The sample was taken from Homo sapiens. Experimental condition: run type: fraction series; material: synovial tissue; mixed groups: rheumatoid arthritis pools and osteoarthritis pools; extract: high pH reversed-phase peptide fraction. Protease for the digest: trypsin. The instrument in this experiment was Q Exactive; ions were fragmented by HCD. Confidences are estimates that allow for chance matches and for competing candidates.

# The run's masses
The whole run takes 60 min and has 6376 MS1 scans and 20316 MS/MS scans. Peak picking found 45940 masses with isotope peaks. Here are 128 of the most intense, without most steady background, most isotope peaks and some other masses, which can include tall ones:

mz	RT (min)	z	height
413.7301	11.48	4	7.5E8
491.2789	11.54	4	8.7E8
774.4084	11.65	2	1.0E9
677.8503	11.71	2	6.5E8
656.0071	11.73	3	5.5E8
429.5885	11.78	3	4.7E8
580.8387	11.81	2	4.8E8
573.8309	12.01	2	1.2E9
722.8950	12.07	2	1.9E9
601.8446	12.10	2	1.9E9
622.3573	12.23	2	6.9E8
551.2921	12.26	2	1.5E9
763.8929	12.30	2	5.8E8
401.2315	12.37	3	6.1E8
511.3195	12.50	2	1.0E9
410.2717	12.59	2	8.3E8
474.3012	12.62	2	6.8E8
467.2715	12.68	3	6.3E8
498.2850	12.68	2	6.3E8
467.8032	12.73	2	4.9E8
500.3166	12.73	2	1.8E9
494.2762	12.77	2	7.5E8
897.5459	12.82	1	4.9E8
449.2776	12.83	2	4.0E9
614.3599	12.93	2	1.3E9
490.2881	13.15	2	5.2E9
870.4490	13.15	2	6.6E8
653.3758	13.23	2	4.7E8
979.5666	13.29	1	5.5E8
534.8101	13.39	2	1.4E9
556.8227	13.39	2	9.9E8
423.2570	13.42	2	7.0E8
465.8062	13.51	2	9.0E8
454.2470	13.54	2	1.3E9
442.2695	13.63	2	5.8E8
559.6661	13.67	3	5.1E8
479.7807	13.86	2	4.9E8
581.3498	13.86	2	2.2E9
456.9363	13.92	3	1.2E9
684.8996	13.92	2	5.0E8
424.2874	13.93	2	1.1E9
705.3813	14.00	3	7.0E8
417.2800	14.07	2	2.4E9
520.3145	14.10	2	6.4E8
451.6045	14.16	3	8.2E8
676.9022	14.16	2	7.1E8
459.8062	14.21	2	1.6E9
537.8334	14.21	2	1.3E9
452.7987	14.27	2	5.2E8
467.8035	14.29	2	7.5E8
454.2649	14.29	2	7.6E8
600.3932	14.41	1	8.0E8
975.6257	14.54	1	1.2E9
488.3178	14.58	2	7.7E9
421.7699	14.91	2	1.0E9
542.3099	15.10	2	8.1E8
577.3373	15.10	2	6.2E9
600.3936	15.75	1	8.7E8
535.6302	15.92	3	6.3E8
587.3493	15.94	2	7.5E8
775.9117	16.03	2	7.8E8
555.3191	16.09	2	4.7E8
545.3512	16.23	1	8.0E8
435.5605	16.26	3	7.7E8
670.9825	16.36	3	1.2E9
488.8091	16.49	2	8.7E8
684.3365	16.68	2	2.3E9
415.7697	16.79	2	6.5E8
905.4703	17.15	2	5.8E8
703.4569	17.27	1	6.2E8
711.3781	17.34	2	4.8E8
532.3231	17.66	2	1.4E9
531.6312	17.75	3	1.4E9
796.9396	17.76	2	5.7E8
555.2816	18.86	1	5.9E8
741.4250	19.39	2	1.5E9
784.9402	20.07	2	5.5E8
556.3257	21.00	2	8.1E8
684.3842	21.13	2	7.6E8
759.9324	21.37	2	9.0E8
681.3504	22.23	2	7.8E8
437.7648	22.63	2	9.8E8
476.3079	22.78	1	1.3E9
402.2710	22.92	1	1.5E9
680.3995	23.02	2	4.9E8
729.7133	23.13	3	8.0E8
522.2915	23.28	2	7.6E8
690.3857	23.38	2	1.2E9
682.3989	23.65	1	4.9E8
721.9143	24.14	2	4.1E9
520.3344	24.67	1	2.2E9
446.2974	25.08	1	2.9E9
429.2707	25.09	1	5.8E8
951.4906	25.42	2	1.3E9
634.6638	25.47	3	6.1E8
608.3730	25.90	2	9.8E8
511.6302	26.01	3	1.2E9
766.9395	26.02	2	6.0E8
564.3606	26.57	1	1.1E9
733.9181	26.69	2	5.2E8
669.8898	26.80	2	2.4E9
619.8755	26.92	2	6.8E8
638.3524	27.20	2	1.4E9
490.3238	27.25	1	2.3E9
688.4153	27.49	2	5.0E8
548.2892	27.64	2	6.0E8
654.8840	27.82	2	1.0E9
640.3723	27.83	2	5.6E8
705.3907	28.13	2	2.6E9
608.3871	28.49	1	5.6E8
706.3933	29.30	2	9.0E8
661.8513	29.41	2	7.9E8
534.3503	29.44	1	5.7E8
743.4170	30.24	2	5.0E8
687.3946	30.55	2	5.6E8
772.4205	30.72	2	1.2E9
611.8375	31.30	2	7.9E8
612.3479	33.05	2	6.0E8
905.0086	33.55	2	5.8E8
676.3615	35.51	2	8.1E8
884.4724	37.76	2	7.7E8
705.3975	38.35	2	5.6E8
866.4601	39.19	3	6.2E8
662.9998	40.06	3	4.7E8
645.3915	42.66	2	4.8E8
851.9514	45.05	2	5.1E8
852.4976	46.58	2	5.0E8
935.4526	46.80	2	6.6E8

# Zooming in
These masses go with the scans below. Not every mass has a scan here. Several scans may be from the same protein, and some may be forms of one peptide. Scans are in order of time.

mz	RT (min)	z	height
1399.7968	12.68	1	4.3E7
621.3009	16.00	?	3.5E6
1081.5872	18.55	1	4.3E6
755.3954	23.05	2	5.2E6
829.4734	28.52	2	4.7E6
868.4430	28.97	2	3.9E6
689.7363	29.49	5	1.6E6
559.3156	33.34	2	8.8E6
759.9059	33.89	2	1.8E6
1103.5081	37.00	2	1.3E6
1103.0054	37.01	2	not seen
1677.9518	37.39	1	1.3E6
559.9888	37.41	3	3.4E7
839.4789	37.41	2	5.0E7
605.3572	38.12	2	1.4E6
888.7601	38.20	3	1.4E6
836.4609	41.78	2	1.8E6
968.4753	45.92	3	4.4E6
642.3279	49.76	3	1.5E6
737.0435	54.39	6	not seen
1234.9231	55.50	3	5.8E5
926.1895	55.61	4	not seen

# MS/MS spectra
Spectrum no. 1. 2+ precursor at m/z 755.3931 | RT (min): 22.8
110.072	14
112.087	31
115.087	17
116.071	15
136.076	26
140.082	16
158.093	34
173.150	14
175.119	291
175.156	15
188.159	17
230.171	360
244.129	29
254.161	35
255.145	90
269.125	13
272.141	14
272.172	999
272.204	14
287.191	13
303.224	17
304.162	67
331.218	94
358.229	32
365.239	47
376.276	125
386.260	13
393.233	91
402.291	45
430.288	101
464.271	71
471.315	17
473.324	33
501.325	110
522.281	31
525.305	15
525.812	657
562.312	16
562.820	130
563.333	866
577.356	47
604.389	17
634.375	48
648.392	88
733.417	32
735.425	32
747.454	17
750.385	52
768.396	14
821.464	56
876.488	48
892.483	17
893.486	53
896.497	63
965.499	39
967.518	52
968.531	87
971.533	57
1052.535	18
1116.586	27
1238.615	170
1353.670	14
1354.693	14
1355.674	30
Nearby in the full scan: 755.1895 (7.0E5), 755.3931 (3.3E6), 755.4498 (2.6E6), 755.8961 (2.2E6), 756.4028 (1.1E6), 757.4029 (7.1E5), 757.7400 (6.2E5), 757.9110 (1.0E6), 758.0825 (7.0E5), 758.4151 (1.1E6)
Assignment: (tmt)-TVAFSTESADPR
How sure: 99%
Interpreted peaks:
175.119 → y1
272.172 → y2
331.218 → b1
430.288 → b2
501.325 → b3
648.392 → b4
735.425 → b5
1238.615 → b10
158.093 → y1-NH3
254.161 → y2-H2O
255.145 → y2-NH3
303.224 → a1
402.291 → a2
473.324 → a3
112.087 → imm. R-NH3
230.171 → intact tag

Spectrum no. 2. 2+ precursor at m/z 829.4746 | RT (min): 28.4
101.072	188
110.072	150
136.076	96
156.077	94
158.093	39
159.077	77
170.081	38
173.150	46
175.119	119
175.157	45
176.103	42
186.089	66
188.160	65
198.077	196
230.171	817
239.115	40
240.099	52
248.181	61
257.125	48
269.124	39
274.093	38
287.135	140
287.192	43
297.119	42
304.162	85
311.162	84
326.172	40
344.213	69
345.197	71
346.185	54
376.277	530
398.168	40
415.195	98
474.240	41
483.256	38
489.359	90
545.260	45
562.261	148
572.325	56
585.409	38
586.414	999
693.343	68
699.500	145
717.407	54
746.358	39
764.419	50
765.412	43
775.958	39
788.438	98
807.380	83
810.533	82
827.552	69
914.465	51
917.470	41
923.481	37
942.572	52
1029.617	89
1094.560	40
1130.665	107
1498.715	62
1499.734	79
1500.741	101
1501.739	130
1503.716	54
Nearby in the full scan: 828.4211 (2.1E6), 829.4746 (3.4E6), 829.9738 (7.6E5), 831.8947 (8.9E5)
Assignment: TGQQLTSDQLPIK(tmt)
How sure: 99%
Interpreted peaks:
376.277 → y1
489.359 → y2
586.414 → y3
699.500 → y4
827.552 → y5
1029.617 → y7
1130.665 → y8
159.077 → b2
287.135 → b3
415.195 → b4
810.533 → y5-NH3
269.124 → b3-H2O
398.168 → b4-NH3
101.072 → imm. Q
230.171 → intact tag

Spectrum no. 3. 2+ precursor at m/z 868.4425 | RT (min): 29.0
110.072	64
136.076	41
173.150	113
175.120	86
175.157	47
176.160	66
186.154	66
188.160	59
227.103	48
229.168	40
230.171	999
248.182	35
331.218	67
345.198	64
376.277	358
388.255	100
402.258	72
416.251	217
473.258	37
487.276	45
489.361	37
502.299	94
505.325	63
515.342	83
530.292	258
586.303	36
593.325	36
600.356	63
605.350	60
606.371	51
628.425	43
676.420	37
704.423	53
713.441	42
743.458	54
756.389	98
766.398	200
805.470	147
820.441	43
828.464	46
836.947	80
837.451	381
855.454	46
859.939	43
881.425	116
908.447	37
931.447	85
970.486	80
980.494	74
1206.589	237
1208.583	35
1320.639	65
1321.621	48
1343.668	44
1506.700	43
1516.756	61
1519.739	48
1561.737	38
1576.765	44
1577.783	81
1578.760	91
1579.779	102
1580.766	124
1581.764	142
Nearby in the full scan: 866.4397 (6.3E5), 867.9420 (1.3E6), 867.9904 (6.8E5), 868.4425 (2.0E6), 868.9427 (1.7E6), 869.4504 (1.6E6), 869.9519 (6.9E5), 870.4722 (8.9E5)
Assignment: (tmt)-WNPEVDC(cam)TEK(tmt)
How sure: 99%
Interpreted peaks:
376.277 → y1
505.325 → y2
606.371 → y3
766.398 → y4
881.425 → y5
980.494 → y6
1206.589 → y8
1320.639 → y9
416.251 → b1
530.292 → b2
756.389 → b4
855.454 → b5
970.486 → b6
837.451 → b5-H2O
388.255 → a1
502.299 → a2
230.171 → intact tag

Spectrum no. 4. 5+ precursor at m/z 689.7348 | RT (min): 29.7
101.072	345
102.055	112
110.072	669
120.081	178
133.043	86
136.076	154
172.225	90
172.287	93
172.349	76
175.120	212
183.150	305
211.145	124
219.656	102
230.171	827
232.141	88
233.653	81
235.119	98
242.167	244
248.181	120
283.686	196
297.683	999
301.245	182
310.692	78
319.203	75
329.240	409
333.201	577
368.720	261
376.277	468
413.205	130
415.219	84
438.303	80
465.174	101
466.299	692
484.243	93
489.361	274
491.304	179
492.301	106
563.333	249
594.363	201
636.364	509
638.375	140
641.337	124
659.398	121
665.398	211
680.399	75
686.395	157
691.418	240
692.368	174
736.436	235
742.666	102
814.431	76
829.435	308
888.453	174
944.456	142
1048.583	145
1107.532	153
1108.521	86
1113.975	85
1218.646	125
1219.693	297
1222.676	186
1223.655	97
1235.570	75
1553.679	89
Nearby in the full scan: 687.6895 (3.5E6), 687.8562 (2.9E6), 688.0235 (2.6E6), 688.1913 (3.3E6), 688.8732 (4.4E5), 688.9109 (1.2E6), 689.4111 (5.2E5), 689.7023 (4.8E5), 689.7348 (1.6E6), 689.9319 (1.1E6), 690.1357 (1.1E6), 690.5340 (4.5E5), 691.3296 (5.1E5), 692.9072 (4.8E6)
Assignment: (tmt)-VHQAAPLSDAPHDDAHGNFQYDHEAFLGR
How sure: 99%
Interpreted peaks:
175.120 → y1
232.141 → y2
563.333 → y5
692.368 → y6
829.435 → y7
415.219 → y7 2+
944.456 → y8
1107.532 → y9
742.666 → y19 3+
329.240 → b1
466.299 → b2
233.653 → b2 2+
594.363 → b3
297.683 → b3 2+
665.398 → b4
333.201 → b4 2+
736.436 → b5
368.720 → b5 2+
301.245 → a1
438.303 → a2
183.150 → PL-CO internal
211.145 → PL internal
235.119 → PH internal
413.205 → PLSD internal
465.174 → PHDD internal
484.243 → PLSDA internal
101.072 → imm. Q
102.055 → imm. E
110.072 → imm. H
120.081 → imm. F
136.076 → imm. Y
230.171 → intact tag
Likely also present: (tmt)-VLEDSDLK(tmt)/2 at m/z 688.91, with y1 376.277, y2 489.361, b4 686.395, y4 691.418, b6 888.453, y7 1048.583

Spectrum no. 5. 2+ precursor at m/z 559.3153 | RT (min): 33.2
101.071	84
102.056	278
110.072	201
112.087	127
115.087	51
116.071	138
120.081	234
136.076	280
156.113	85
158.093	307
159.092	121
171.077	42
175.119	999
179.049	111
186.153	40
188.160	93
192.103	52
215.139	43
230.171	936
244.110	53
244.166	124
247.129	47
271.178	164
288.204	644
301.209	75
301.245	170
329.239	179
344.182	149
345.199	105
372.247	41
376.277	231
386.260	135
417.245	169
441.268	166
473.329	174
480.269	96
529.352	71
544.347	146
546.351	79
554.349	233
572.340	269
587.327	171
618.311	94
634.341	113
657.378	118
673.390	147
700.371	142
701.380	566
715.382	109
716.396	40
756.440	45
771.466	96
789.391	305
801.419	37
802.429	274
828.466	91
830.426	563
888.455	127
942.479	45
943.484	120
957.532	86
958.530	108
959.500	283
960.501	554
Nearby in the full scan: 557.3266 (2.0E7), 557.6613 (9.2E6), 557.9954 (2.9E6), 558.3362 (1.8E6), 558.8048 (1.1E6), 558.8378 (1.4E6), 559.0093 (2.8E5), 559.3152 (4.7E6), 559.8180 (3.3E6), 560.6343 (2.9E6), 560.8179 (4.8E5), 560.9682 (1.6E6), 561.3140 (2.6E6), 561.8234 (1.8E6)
Assignment: (tmt)-VGWEELR
How sure: 99%
Interpreted peaks:
175.119 → y1
288.204 → y2
417.245 → y3
789.391 → y6
329.239 → b1
386.260 → b2
572.340 → b3
701.380 → b4
830.426 → b5
158.093 → y1-NH3
271.178 → y2-NH3
301.245 → a1
544.347 → a3
673.390 → a4
802.429 → a5
102.056 → imm. E
112.087 → imm. R-NH3
159.092 → imm. W
230.171 → intact tag

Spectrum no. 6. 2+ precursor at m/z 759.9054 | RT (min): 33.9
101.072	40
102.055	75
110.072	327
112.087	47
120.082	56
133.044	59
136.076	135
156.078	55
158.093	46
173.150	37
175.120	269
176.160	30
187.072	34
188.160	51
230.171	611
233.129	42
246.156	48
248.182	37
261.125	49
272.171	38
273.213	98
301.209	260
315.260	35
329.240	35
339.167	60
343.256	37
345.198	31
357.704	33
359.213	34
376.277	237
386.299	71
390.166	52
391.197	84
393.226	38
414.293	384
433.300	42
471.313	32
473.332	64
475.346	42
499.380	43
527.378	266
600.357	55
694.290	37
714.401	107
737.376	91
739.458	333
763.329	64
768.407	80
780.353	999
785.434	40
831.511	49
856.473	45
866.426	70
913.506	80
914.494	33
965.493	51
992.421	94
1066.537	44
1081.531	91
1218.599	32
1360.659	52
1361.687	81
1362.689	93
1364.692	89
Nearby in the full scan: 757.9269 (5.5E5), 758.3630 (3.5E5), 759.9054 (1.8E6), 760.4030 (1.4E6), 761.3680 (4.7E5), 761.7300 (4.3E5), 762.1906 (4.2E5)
Assignment: (tmt)-ALLPDPYESER
How sure: 99%
Interpreted peaks:
175.120 → y1
391.197 → y3
780.353 → y6
1218.599 → y10
301.209 → b1
414.293 → b2
527.378 → b3
739.458 → b5
158.093 → y1-NH3
763.329 → y6-NH3
273.213 → a1
386.299 → a2
499.380 → a3
233.129 → PY-CO internal
261.125 → PY internal
390.166 → PYE internal
102.055 → imm. E
112.087 → imm. R-NH3
136.076 → imm. Y
230.171 → intact tag

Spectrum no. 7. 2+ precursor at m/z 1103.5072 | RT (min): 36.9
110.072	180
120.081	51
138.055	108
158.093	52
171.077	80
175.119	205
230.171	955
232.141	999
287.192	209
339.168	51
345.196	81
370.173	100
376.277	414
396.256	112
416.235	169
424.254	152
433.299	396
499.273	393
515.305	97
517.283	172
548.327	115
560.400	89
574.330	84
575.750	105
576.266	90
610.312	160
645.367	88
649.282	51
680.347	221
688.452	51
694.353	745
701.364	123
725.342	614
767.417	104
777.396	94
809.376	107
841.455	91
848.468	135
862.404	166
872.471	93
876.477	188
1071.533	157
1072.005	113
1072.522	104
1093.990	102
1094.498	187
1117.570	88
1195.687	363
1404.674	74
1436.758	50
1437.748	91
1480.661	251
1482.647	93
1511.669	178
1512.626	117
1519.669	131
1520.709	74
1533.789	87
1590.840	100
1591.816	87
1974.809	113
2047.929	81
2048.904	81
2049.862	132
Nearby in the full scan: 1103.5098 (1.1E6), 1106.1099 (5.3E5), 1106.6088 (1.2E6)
Assignment: (tmt)-GHGEDHC(cam)QFVDSFLDGR at M+1
How sure: 99%
Interpreted peaks:
175.119 → y1
232.141 → y2
694.353 → y6
809.376 → y7
1480.661 → y12
287.192 → b1
424.254 → b2
610.312 → b4
725.342 → b5
862.404 → b6
575.750 → b8 2+
649.282 → b9 2+
1511.669 → b11
158.093 → y1-NH3
396.256 → a2
1093.990 → precursor-H2O 2+
1094.498 → precursor-NH3 2+
110.072 → imm. H
120.081 → imm. F
230.171 → intact tag

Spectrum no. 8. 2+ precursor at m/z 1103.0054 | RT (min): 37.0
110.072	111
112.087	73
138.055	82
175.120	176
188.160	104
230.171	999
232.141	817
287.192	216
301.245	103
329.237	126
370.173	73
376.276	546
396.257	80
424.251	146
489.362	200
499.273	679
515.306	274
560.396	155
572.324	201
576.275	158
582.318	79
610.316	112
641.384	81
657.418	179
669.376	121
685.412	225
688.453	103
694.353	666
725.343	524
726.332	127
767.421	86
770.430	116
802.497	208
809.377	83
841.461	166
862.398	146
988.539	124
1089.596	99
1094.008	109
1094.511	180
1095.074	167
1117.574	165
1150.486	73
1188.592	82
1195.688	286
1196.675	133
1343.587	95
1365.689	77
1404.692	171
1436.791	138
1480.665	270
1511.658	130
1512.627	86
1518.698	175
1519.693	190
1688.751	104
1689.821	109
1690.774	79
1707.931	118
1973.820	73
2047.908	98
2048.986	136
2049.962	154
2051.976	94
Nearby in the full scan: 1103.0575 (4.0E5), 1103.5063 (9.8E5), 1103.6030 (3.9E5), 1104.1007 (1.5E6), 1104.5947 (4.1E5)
Assignment: (tmt)-GHGEDHC(cam)QFVDSFLDGR
How sure: 99%
Interpreted peaks:
175.120 → y1
232.141 → y2
694.353 → y6
809.377 → y7
1480.665 → y12
287.192 → b1
424.251 → b2
610.316 → b4
725.343 → b5
862.398 → b6
1150.486 → b8
1511.658 → b11
396.257 → a2
582.318 → a4
1094.008 → precursor-H2O 2+
110.072 → imm. H
112.087 → imm. R-NH3
230.171 → intact tag
1094.511 → precursor-H2O 2+ iso1

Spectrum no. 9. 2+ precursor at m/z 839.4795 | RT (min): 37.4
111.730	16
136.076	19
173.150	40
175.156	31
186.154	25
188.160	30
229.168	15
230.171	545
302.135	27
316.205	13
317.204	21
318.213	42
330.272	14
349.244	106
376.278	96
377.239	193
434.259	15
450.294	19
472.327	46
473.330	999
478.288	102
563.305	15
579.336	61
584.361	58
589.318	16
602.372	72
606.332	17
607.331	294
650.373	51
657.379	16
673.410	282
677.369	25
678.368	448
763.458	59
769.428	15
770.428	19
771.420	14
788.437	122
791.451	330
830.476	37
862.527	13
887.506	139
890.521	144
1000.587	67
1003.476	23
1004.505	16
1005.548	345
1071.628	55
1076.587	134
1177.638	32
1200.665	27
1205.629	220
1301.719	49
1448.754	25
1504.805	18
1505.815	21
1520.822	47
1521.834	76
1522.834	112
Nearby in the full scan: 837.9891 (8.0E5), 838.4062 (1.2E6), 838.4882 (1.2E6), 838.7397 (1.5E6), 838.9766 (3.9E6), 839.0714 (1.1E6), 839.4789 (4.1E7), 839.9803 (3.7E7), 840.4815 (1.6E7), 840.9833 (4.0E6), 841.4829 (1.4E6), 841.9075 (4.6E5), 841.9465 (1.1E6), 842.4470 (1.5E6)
Assignment: (tmt)-FTEAIVDAEPK(tmt)
How sure: 99%
Interpreted peaks:
376.278 → y1
473.330 → y2
602.372 → y3
673.410 → y4
788.437 → y5
887.506 → y6
1000.587 → y7
1071.628 → y8
1200.665 → y9
1301.719 → y10
377.239 → b1
478.288 → b2
607.331 → b3
678.368 → b4
791.451 → b5
890.521 → b6
1005.548 → b7
1076.587 → b8
1205.629 → b9
584.361 → y3-H2O
770.428 → y5-H2O
589.318 → b3-H2O
349.244 → a1
450.294 → a2
579.336 → a3
650.373 → a4
763.458 → a5
862.527 → a6
1177.638 → a9
830.476 → precursor-H2O 2+
302.135 → TEA internal
230.171 → intact tag

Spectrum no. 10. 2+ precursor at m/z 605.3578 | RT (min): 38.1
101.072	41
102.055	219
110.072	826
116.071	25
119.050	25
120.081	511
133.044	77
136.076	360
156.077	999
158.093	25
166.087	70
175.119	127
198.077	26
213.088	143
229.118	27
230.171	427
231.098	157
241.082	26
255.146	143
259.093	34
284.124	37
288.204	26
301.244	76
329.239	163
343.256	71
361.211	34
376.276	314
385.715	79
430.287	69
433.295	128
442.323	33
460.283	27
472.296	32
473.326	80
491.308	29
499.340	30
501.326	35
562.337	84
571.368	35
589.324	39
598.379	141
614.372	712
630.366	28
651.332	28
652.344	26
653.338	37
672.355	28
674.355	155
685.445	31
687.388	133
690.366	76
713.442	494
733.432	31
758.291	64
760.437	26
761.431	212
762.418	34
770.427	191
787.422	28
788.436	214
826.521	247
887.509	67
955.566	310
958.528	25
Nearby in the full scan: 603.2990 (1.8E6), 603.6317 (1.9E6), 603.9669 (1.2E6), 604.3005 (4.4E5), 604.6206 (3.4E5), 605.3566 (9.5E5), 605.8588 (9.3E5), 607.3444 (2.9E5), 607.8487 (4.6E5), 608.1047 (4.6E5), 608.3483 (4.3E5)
Assignment: (tmt)-VLGDVIEVH
How sure: 99%
Interpreted peaks:
156.077 → y1
255.146 → y2
329.239 → b1
442.323 → b2
614.372 → b4
713.442 → b5
826.521 → b6
955.566 → b7
301.244 → a1
685.445 → a5
229.118 → EV internal
102.055 → imm. E
110.072 → imm. H
230.171 → intact tag

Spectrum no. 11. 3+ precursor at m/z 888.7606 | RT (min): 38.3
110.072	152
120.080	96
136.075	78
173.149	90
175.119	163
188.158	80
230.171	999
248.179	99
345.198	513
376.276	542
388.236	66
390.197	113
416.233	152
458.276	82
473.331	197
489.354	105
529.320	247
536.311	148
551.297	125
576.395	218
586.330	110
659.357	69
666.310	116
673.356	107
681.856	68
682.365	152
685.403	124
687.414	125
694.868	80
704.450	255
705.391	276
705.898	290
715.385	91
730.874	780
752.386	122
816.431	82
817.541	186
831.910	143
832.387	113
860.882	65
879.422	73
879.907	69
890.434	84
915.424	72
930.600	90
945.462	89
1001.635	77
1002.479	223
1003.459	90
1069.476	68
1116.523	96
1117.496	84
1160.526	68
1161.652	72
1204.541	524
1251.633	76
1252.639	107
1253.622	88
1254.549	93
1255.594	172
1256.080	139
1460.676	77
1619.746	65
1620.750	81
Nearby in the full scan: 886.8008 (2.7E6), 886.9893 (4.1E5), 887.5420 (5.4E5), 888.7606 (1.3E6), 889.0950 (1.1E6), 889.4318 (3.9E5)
Assignment: (tmt)-DAIWTERPFN(deam)SDSYSEC(cam)K(tmt)
How sure: 99%
Interpreted peaks:
376.276 → y1
536.311 → y2
752.386 → y4
1002.479 → y6
1117.496 → y7
1204.541 → y8
1160.526 → y17 2+
345.198 → b1
416.233 → b2
529.320 → b3
715.385 → b4
816.431 → b5
551.297 → b7 2+
673.356 → b9 2+
730.874 → b10 2+
831.910 → b12 2+
1116.523 → y16-NH3 2+
388.236 → a2
120.080 → imm. F
136.075 → imm. Y
230.171 → intact tag

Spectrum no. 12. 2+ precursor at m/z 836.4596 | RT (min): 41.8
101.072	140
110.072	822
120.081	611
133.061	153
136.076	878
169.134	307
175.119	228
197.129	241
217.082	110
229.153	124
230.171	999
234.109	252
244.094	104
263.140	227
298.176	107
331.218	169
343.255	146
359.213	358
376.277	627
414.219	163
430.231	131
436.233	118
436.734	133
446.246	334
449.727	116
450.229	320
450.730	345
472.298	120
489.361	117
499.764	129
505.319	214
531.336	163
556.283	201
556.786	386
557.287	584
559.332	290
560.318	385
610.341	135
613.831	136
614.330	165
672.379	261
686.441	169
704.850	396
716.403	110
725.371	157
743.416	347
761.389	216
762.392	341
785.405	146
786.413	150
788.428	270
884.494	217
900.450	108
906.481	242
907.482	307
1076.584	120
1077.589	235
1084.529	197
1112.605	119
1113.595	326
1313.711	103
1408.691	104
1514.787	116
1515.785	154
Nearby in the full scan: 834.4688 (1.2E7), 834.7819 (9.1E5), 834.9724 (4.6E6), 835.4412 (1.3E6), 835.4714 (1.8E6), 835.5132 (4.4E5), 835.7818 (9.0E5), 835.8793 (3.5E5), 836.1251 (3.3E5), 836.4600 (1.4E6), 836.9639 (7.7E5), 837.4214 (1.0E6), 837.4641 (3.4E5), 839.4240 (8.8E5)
Assignment: (tmt)-ESLPIDIDQLSGR
How sure: 99%
Interpreted peaks:
175.119 → y1
560.318 → y5
788.428 → y7
1113.595 → y10
1313.711 → y12
359.213 → b1
446.246 → b2
559.332 → b3
884.494 → b6
1112.605 → b8
499.764 → y9-H2O 2+
331.218 → a1
531.336 → a3
101.072 → imm. Q
230.171 → intact tag

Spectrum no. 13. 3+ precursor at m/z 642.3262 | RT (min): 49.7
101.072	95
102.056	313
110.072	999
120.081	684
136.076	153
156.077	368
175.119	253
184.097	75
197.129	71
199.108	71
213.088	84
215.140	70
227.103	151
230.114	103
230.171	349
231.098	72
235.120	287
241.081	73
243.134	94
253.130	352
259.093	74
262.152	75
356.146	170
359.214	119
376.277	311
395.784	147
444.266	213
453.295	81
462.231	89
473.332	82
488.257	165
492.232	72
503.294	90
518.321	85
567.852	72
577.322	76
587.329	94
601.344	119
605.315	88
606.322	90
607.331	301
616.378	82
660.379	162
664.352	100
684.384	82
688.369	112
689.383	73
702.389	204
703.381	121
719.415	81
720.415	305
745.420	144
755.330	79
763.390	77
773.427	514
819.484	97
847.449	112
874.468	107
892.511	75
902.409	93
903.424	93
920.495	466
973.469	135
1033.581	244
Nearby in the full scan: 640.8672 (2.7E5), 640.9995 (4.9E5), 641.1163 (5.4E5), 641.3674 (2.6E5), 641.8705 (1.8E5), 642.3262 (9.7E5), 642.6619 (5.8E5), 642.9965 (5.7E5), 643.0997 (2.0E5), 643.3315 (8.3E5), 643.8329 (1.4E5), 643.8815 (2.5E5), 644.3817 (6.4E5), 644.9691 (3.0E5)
Assignment: (tmt)-EELTAFLHPEEFPH
How sure: 99%
Interpreted peaks:
156.077 → y1
253.130 → y2
359.214 → b1
488.257 → b2
601.344 → b3
702.389 → b4
773.427 → b5
920.495 → b6
1033.581 → b7
763.390 → b11 2+
235.120 → y2-H2O
684.384 → b4-H2O
197.129 → LT-H2O internal
199.108 → PE-CO internal
215.140 → LT internal
227.103 → PE internal
231.098 → EE-CO internal
241.081 → EE-H2O internal
243.134 → EL internal
259.093 → EE internal
356.146 → PEE internal
102.056 → imm. E
110.072 → imm. H
120.081 → imm. F
230.171 → intact tag

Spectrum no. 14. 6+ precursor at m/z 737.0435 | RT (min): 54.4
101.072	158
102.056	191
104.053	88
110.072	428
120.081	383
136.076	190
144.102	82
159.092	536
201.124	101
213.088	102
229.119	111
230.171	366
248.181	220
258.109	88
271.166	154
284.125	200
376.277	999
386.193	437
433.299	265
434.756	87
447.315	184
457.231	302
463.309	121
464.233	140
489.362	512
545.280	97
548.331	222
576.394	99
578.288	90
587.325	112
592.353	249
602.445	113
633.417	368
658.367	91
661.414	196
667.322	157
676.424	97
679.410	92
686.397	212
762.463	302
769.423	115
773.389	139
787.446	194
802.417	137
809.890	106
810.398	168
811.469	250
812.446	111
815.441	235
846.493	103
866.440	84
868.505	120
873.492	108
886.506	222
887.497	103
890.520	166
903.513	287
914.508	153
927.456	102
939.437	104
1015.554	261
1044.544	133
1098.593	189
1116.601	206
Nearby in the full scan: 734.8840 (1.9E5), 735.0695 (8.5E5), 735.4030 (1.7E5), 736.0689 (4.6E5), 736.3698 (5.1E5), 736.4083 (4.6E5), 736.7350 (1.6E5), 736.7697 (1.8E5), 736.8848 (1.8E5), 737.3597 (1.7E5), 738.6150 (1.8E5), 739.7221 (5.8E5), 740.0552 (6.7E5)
Assignment: (tmt)-DGHLDGSEVGHWVLPPAQDQPLVEANHLLHESDTDK(tmt) at M+3
How sure: 35%
Runners-up: (tmt)-DGHLDGSEVGHWVLPPAQDQPLVEAN(deam)HLLHESDTDK(tmt) at M+2 (prob. 10%); none of these (prob. 55%)
Interpreted peaks (best match):
376.277 → y1
592.353 → y3
667.322 → b11 2+
809.890 → b13 2+
866.440 → b14 2+
101.072 → imm. Q
102.056 → imm. E
110.072 → imm. H
159.092 → imm. W
230.171 → intact tag
810.398 → b13 2+ iso1

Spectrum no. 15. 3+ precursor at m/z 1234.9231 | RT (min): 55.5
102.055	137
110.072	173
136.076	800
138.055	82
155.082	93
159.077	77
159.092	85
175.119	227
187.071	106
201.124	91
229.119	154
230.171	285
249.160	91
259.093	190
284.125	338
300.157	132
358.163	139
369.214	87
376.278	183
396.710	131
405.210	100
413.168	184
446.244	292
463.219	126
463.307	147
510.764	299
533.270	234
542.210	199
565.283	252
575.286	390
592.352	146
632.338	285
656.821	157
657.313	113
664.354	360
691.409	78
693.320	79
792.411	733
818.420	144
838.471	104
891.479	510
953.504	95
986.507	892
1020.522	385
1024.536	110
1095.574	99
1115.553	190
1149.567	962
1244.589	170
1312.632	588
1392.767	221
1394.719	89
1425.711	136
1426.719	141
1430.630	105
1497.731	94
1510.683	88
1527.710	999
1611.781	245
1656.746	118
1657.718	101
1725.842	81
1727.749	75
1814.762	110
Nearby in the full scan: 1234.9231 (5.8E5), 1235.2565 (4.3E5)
Assignment: (tmt)-DGYVQVEEYIADLYSAEPGEEEPAWVQTER at M+1
How sure: 99%
Interpreted peaks:
175.119 → y1
405.210 → y3
533.270 → y4
632.338 → y5
818.420 → y6
986.507 → y8
1115.553 → y9
1244.589 → y10
1527.710 → y13
1656.746 → y14
565.283 → b3
664.354 → b4
792.411 → b5
891.479 → b6
1020.522 → b7
1149.567 → b8
1312.632 → b9
1425.711 → b10
1611.781 → b12
1510.683 → y13-NH3
155.082 → PG internal
159.077 → SA internal
187.071 → AD internal
201.124 → VE-CO internal
229.119 → VE internal
259.093 → EE internal
284.125 → EPG internal
300.157 → IAD internal
358.163 → VEE internal
413.168 → EPGE internal
463.219 → YIAD internal
542.210 → PGEEE internal
102.055 → imm. E
136.076 → imm. Y
159.092 → imm. W
230.171 → intact tag
1426.719 → b10 iso1

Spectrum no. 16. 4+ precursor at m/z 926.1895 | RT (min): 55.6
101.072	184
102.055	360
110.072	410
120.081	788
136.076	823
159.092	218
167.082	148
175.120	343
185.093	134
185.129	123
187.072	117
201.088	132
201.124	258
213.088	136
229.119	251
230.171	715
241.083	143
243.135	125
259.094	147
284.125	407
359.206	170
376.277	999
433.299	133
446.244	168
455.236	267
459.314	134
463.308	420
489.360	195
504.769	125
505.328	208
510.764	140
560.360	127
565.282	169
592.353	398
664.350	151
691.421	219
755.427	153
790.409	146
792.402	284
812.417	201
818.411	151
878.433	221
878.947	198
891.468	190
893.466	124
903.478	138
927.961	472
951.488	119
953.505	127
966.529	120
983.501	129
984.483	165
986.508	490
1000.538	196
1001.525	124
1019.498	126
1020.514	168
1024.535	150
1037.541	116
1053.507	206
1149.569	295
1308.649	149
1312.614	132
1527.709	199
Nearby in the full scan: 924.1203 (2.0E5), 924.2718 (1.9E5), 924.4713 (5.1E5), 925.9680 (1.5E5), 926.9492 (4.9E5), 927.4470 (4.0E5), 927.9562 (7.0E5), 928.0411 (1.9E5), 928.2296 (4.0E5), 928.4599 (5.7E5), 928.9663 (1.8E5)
Assignment: (tmt)-DGYVQVEEYIADLYSAEPGEEEPAWVQTER
How sure: 90%
Interpreted peaks:
175.120 → y1
818.411 → y6
986.508 → y8
1527.709 → y13
565.282 → b3
664.350 → b4
792.402 → b5
891.468 → b6
1020.514 → b7
1149.569 → b8
1312.614 → b9
284.125 → EPG internal
101.072 → imm. Q
102.055 → imm. E
136.076 → imm. Y
159.092 → imm. W
230.171 → intact tag

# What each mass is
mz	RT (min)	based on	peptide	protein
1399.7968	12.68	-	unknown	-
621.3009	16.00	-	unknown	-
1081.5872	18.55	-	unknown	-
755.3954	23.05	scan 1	(tmt)-TVAFSTESADPR	ABI3BP
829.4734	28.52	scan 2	TGQQLTSDQLPIK(tmt)	ABI3BP
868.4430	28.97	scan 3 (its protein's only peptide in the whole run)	(tmt)-WNPEVDC(cam)TEK(tmt)	CFHR5 (rests on one peptide)
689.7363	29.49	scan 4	(tmt)-VHQAAPLSDAPHDDAHGNFQYDHEAFLGR	RCN3
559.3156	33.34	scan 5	(tmt)-VGWEELR	RCN3
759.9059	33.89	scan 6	(tmt)-ALLPDPYESER	SETD7
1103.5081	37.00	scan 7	(tmt)-GHGEDHC(cam)QFVDSFLDGR at M+1	ABI3BP
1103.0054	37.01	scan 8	(tmt)-GHGEDHC(cam)QFVDSFLDGR	ABI3BP
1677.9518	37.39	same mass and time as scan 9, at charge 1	(tmt)-FTEAIVDAEPK(tmt)	ABI3BP
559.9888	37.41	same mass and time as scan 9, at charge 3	(tmt)-FTEAIVDAEPK(tmt)	ABI3BP
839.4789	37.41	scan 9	(tmt)-FTEAIVDAEPK(tmt)	ABI3BP
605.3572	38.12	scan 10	(tmt)-VLGDVIEVH	CRYAB
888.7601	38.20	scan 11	(tmt)-DAIWTERPFN(deam)SDSYSEC(cam)K(tmt)	ABI3BP
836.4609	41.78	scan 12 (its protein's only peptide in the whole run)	(tmt)-ESLPIDIDQLSGR	OXR1 (rests on one peptide)
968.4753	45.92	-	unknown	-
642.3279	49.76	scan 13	(tmt)-EELTAFLHPEEFPH	RCN3
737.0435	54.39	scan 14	(tmt)-DGHLDGSEVGHWVLPPAQDQPLVEANHLLHESDTDK(tmt) at M+3 (only a guess)	RCN3, if the peptide is right
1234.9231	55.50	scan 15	(tmt)-DGYVQVEEYIADLYSAEPGEEEPAWVQTER at M+1	RCN3
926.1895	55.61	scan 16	(tmt)-DGYVQVEEYIADLYSAEPGEEEPAWVQTER	RCN3

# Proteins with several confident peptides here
- Scans 1, 2, 7, 8, 9 and 11: 5 peptides of Target of Nesh-SH3 (ABI3BP, Q7Z7G0). These scans cover residues 81-91, 918-929, 939-956 and 1000-1029 of its 1068 residues.
- Scans 4, 5, 13, 15 and 16: 4 peptides of Reticulocalbin-3 (RCN3, Q96D15). These scans cover residues 34-62, 133-139, 186-199 and 217-246 of its 328 residues. Scan 14 may belong here too.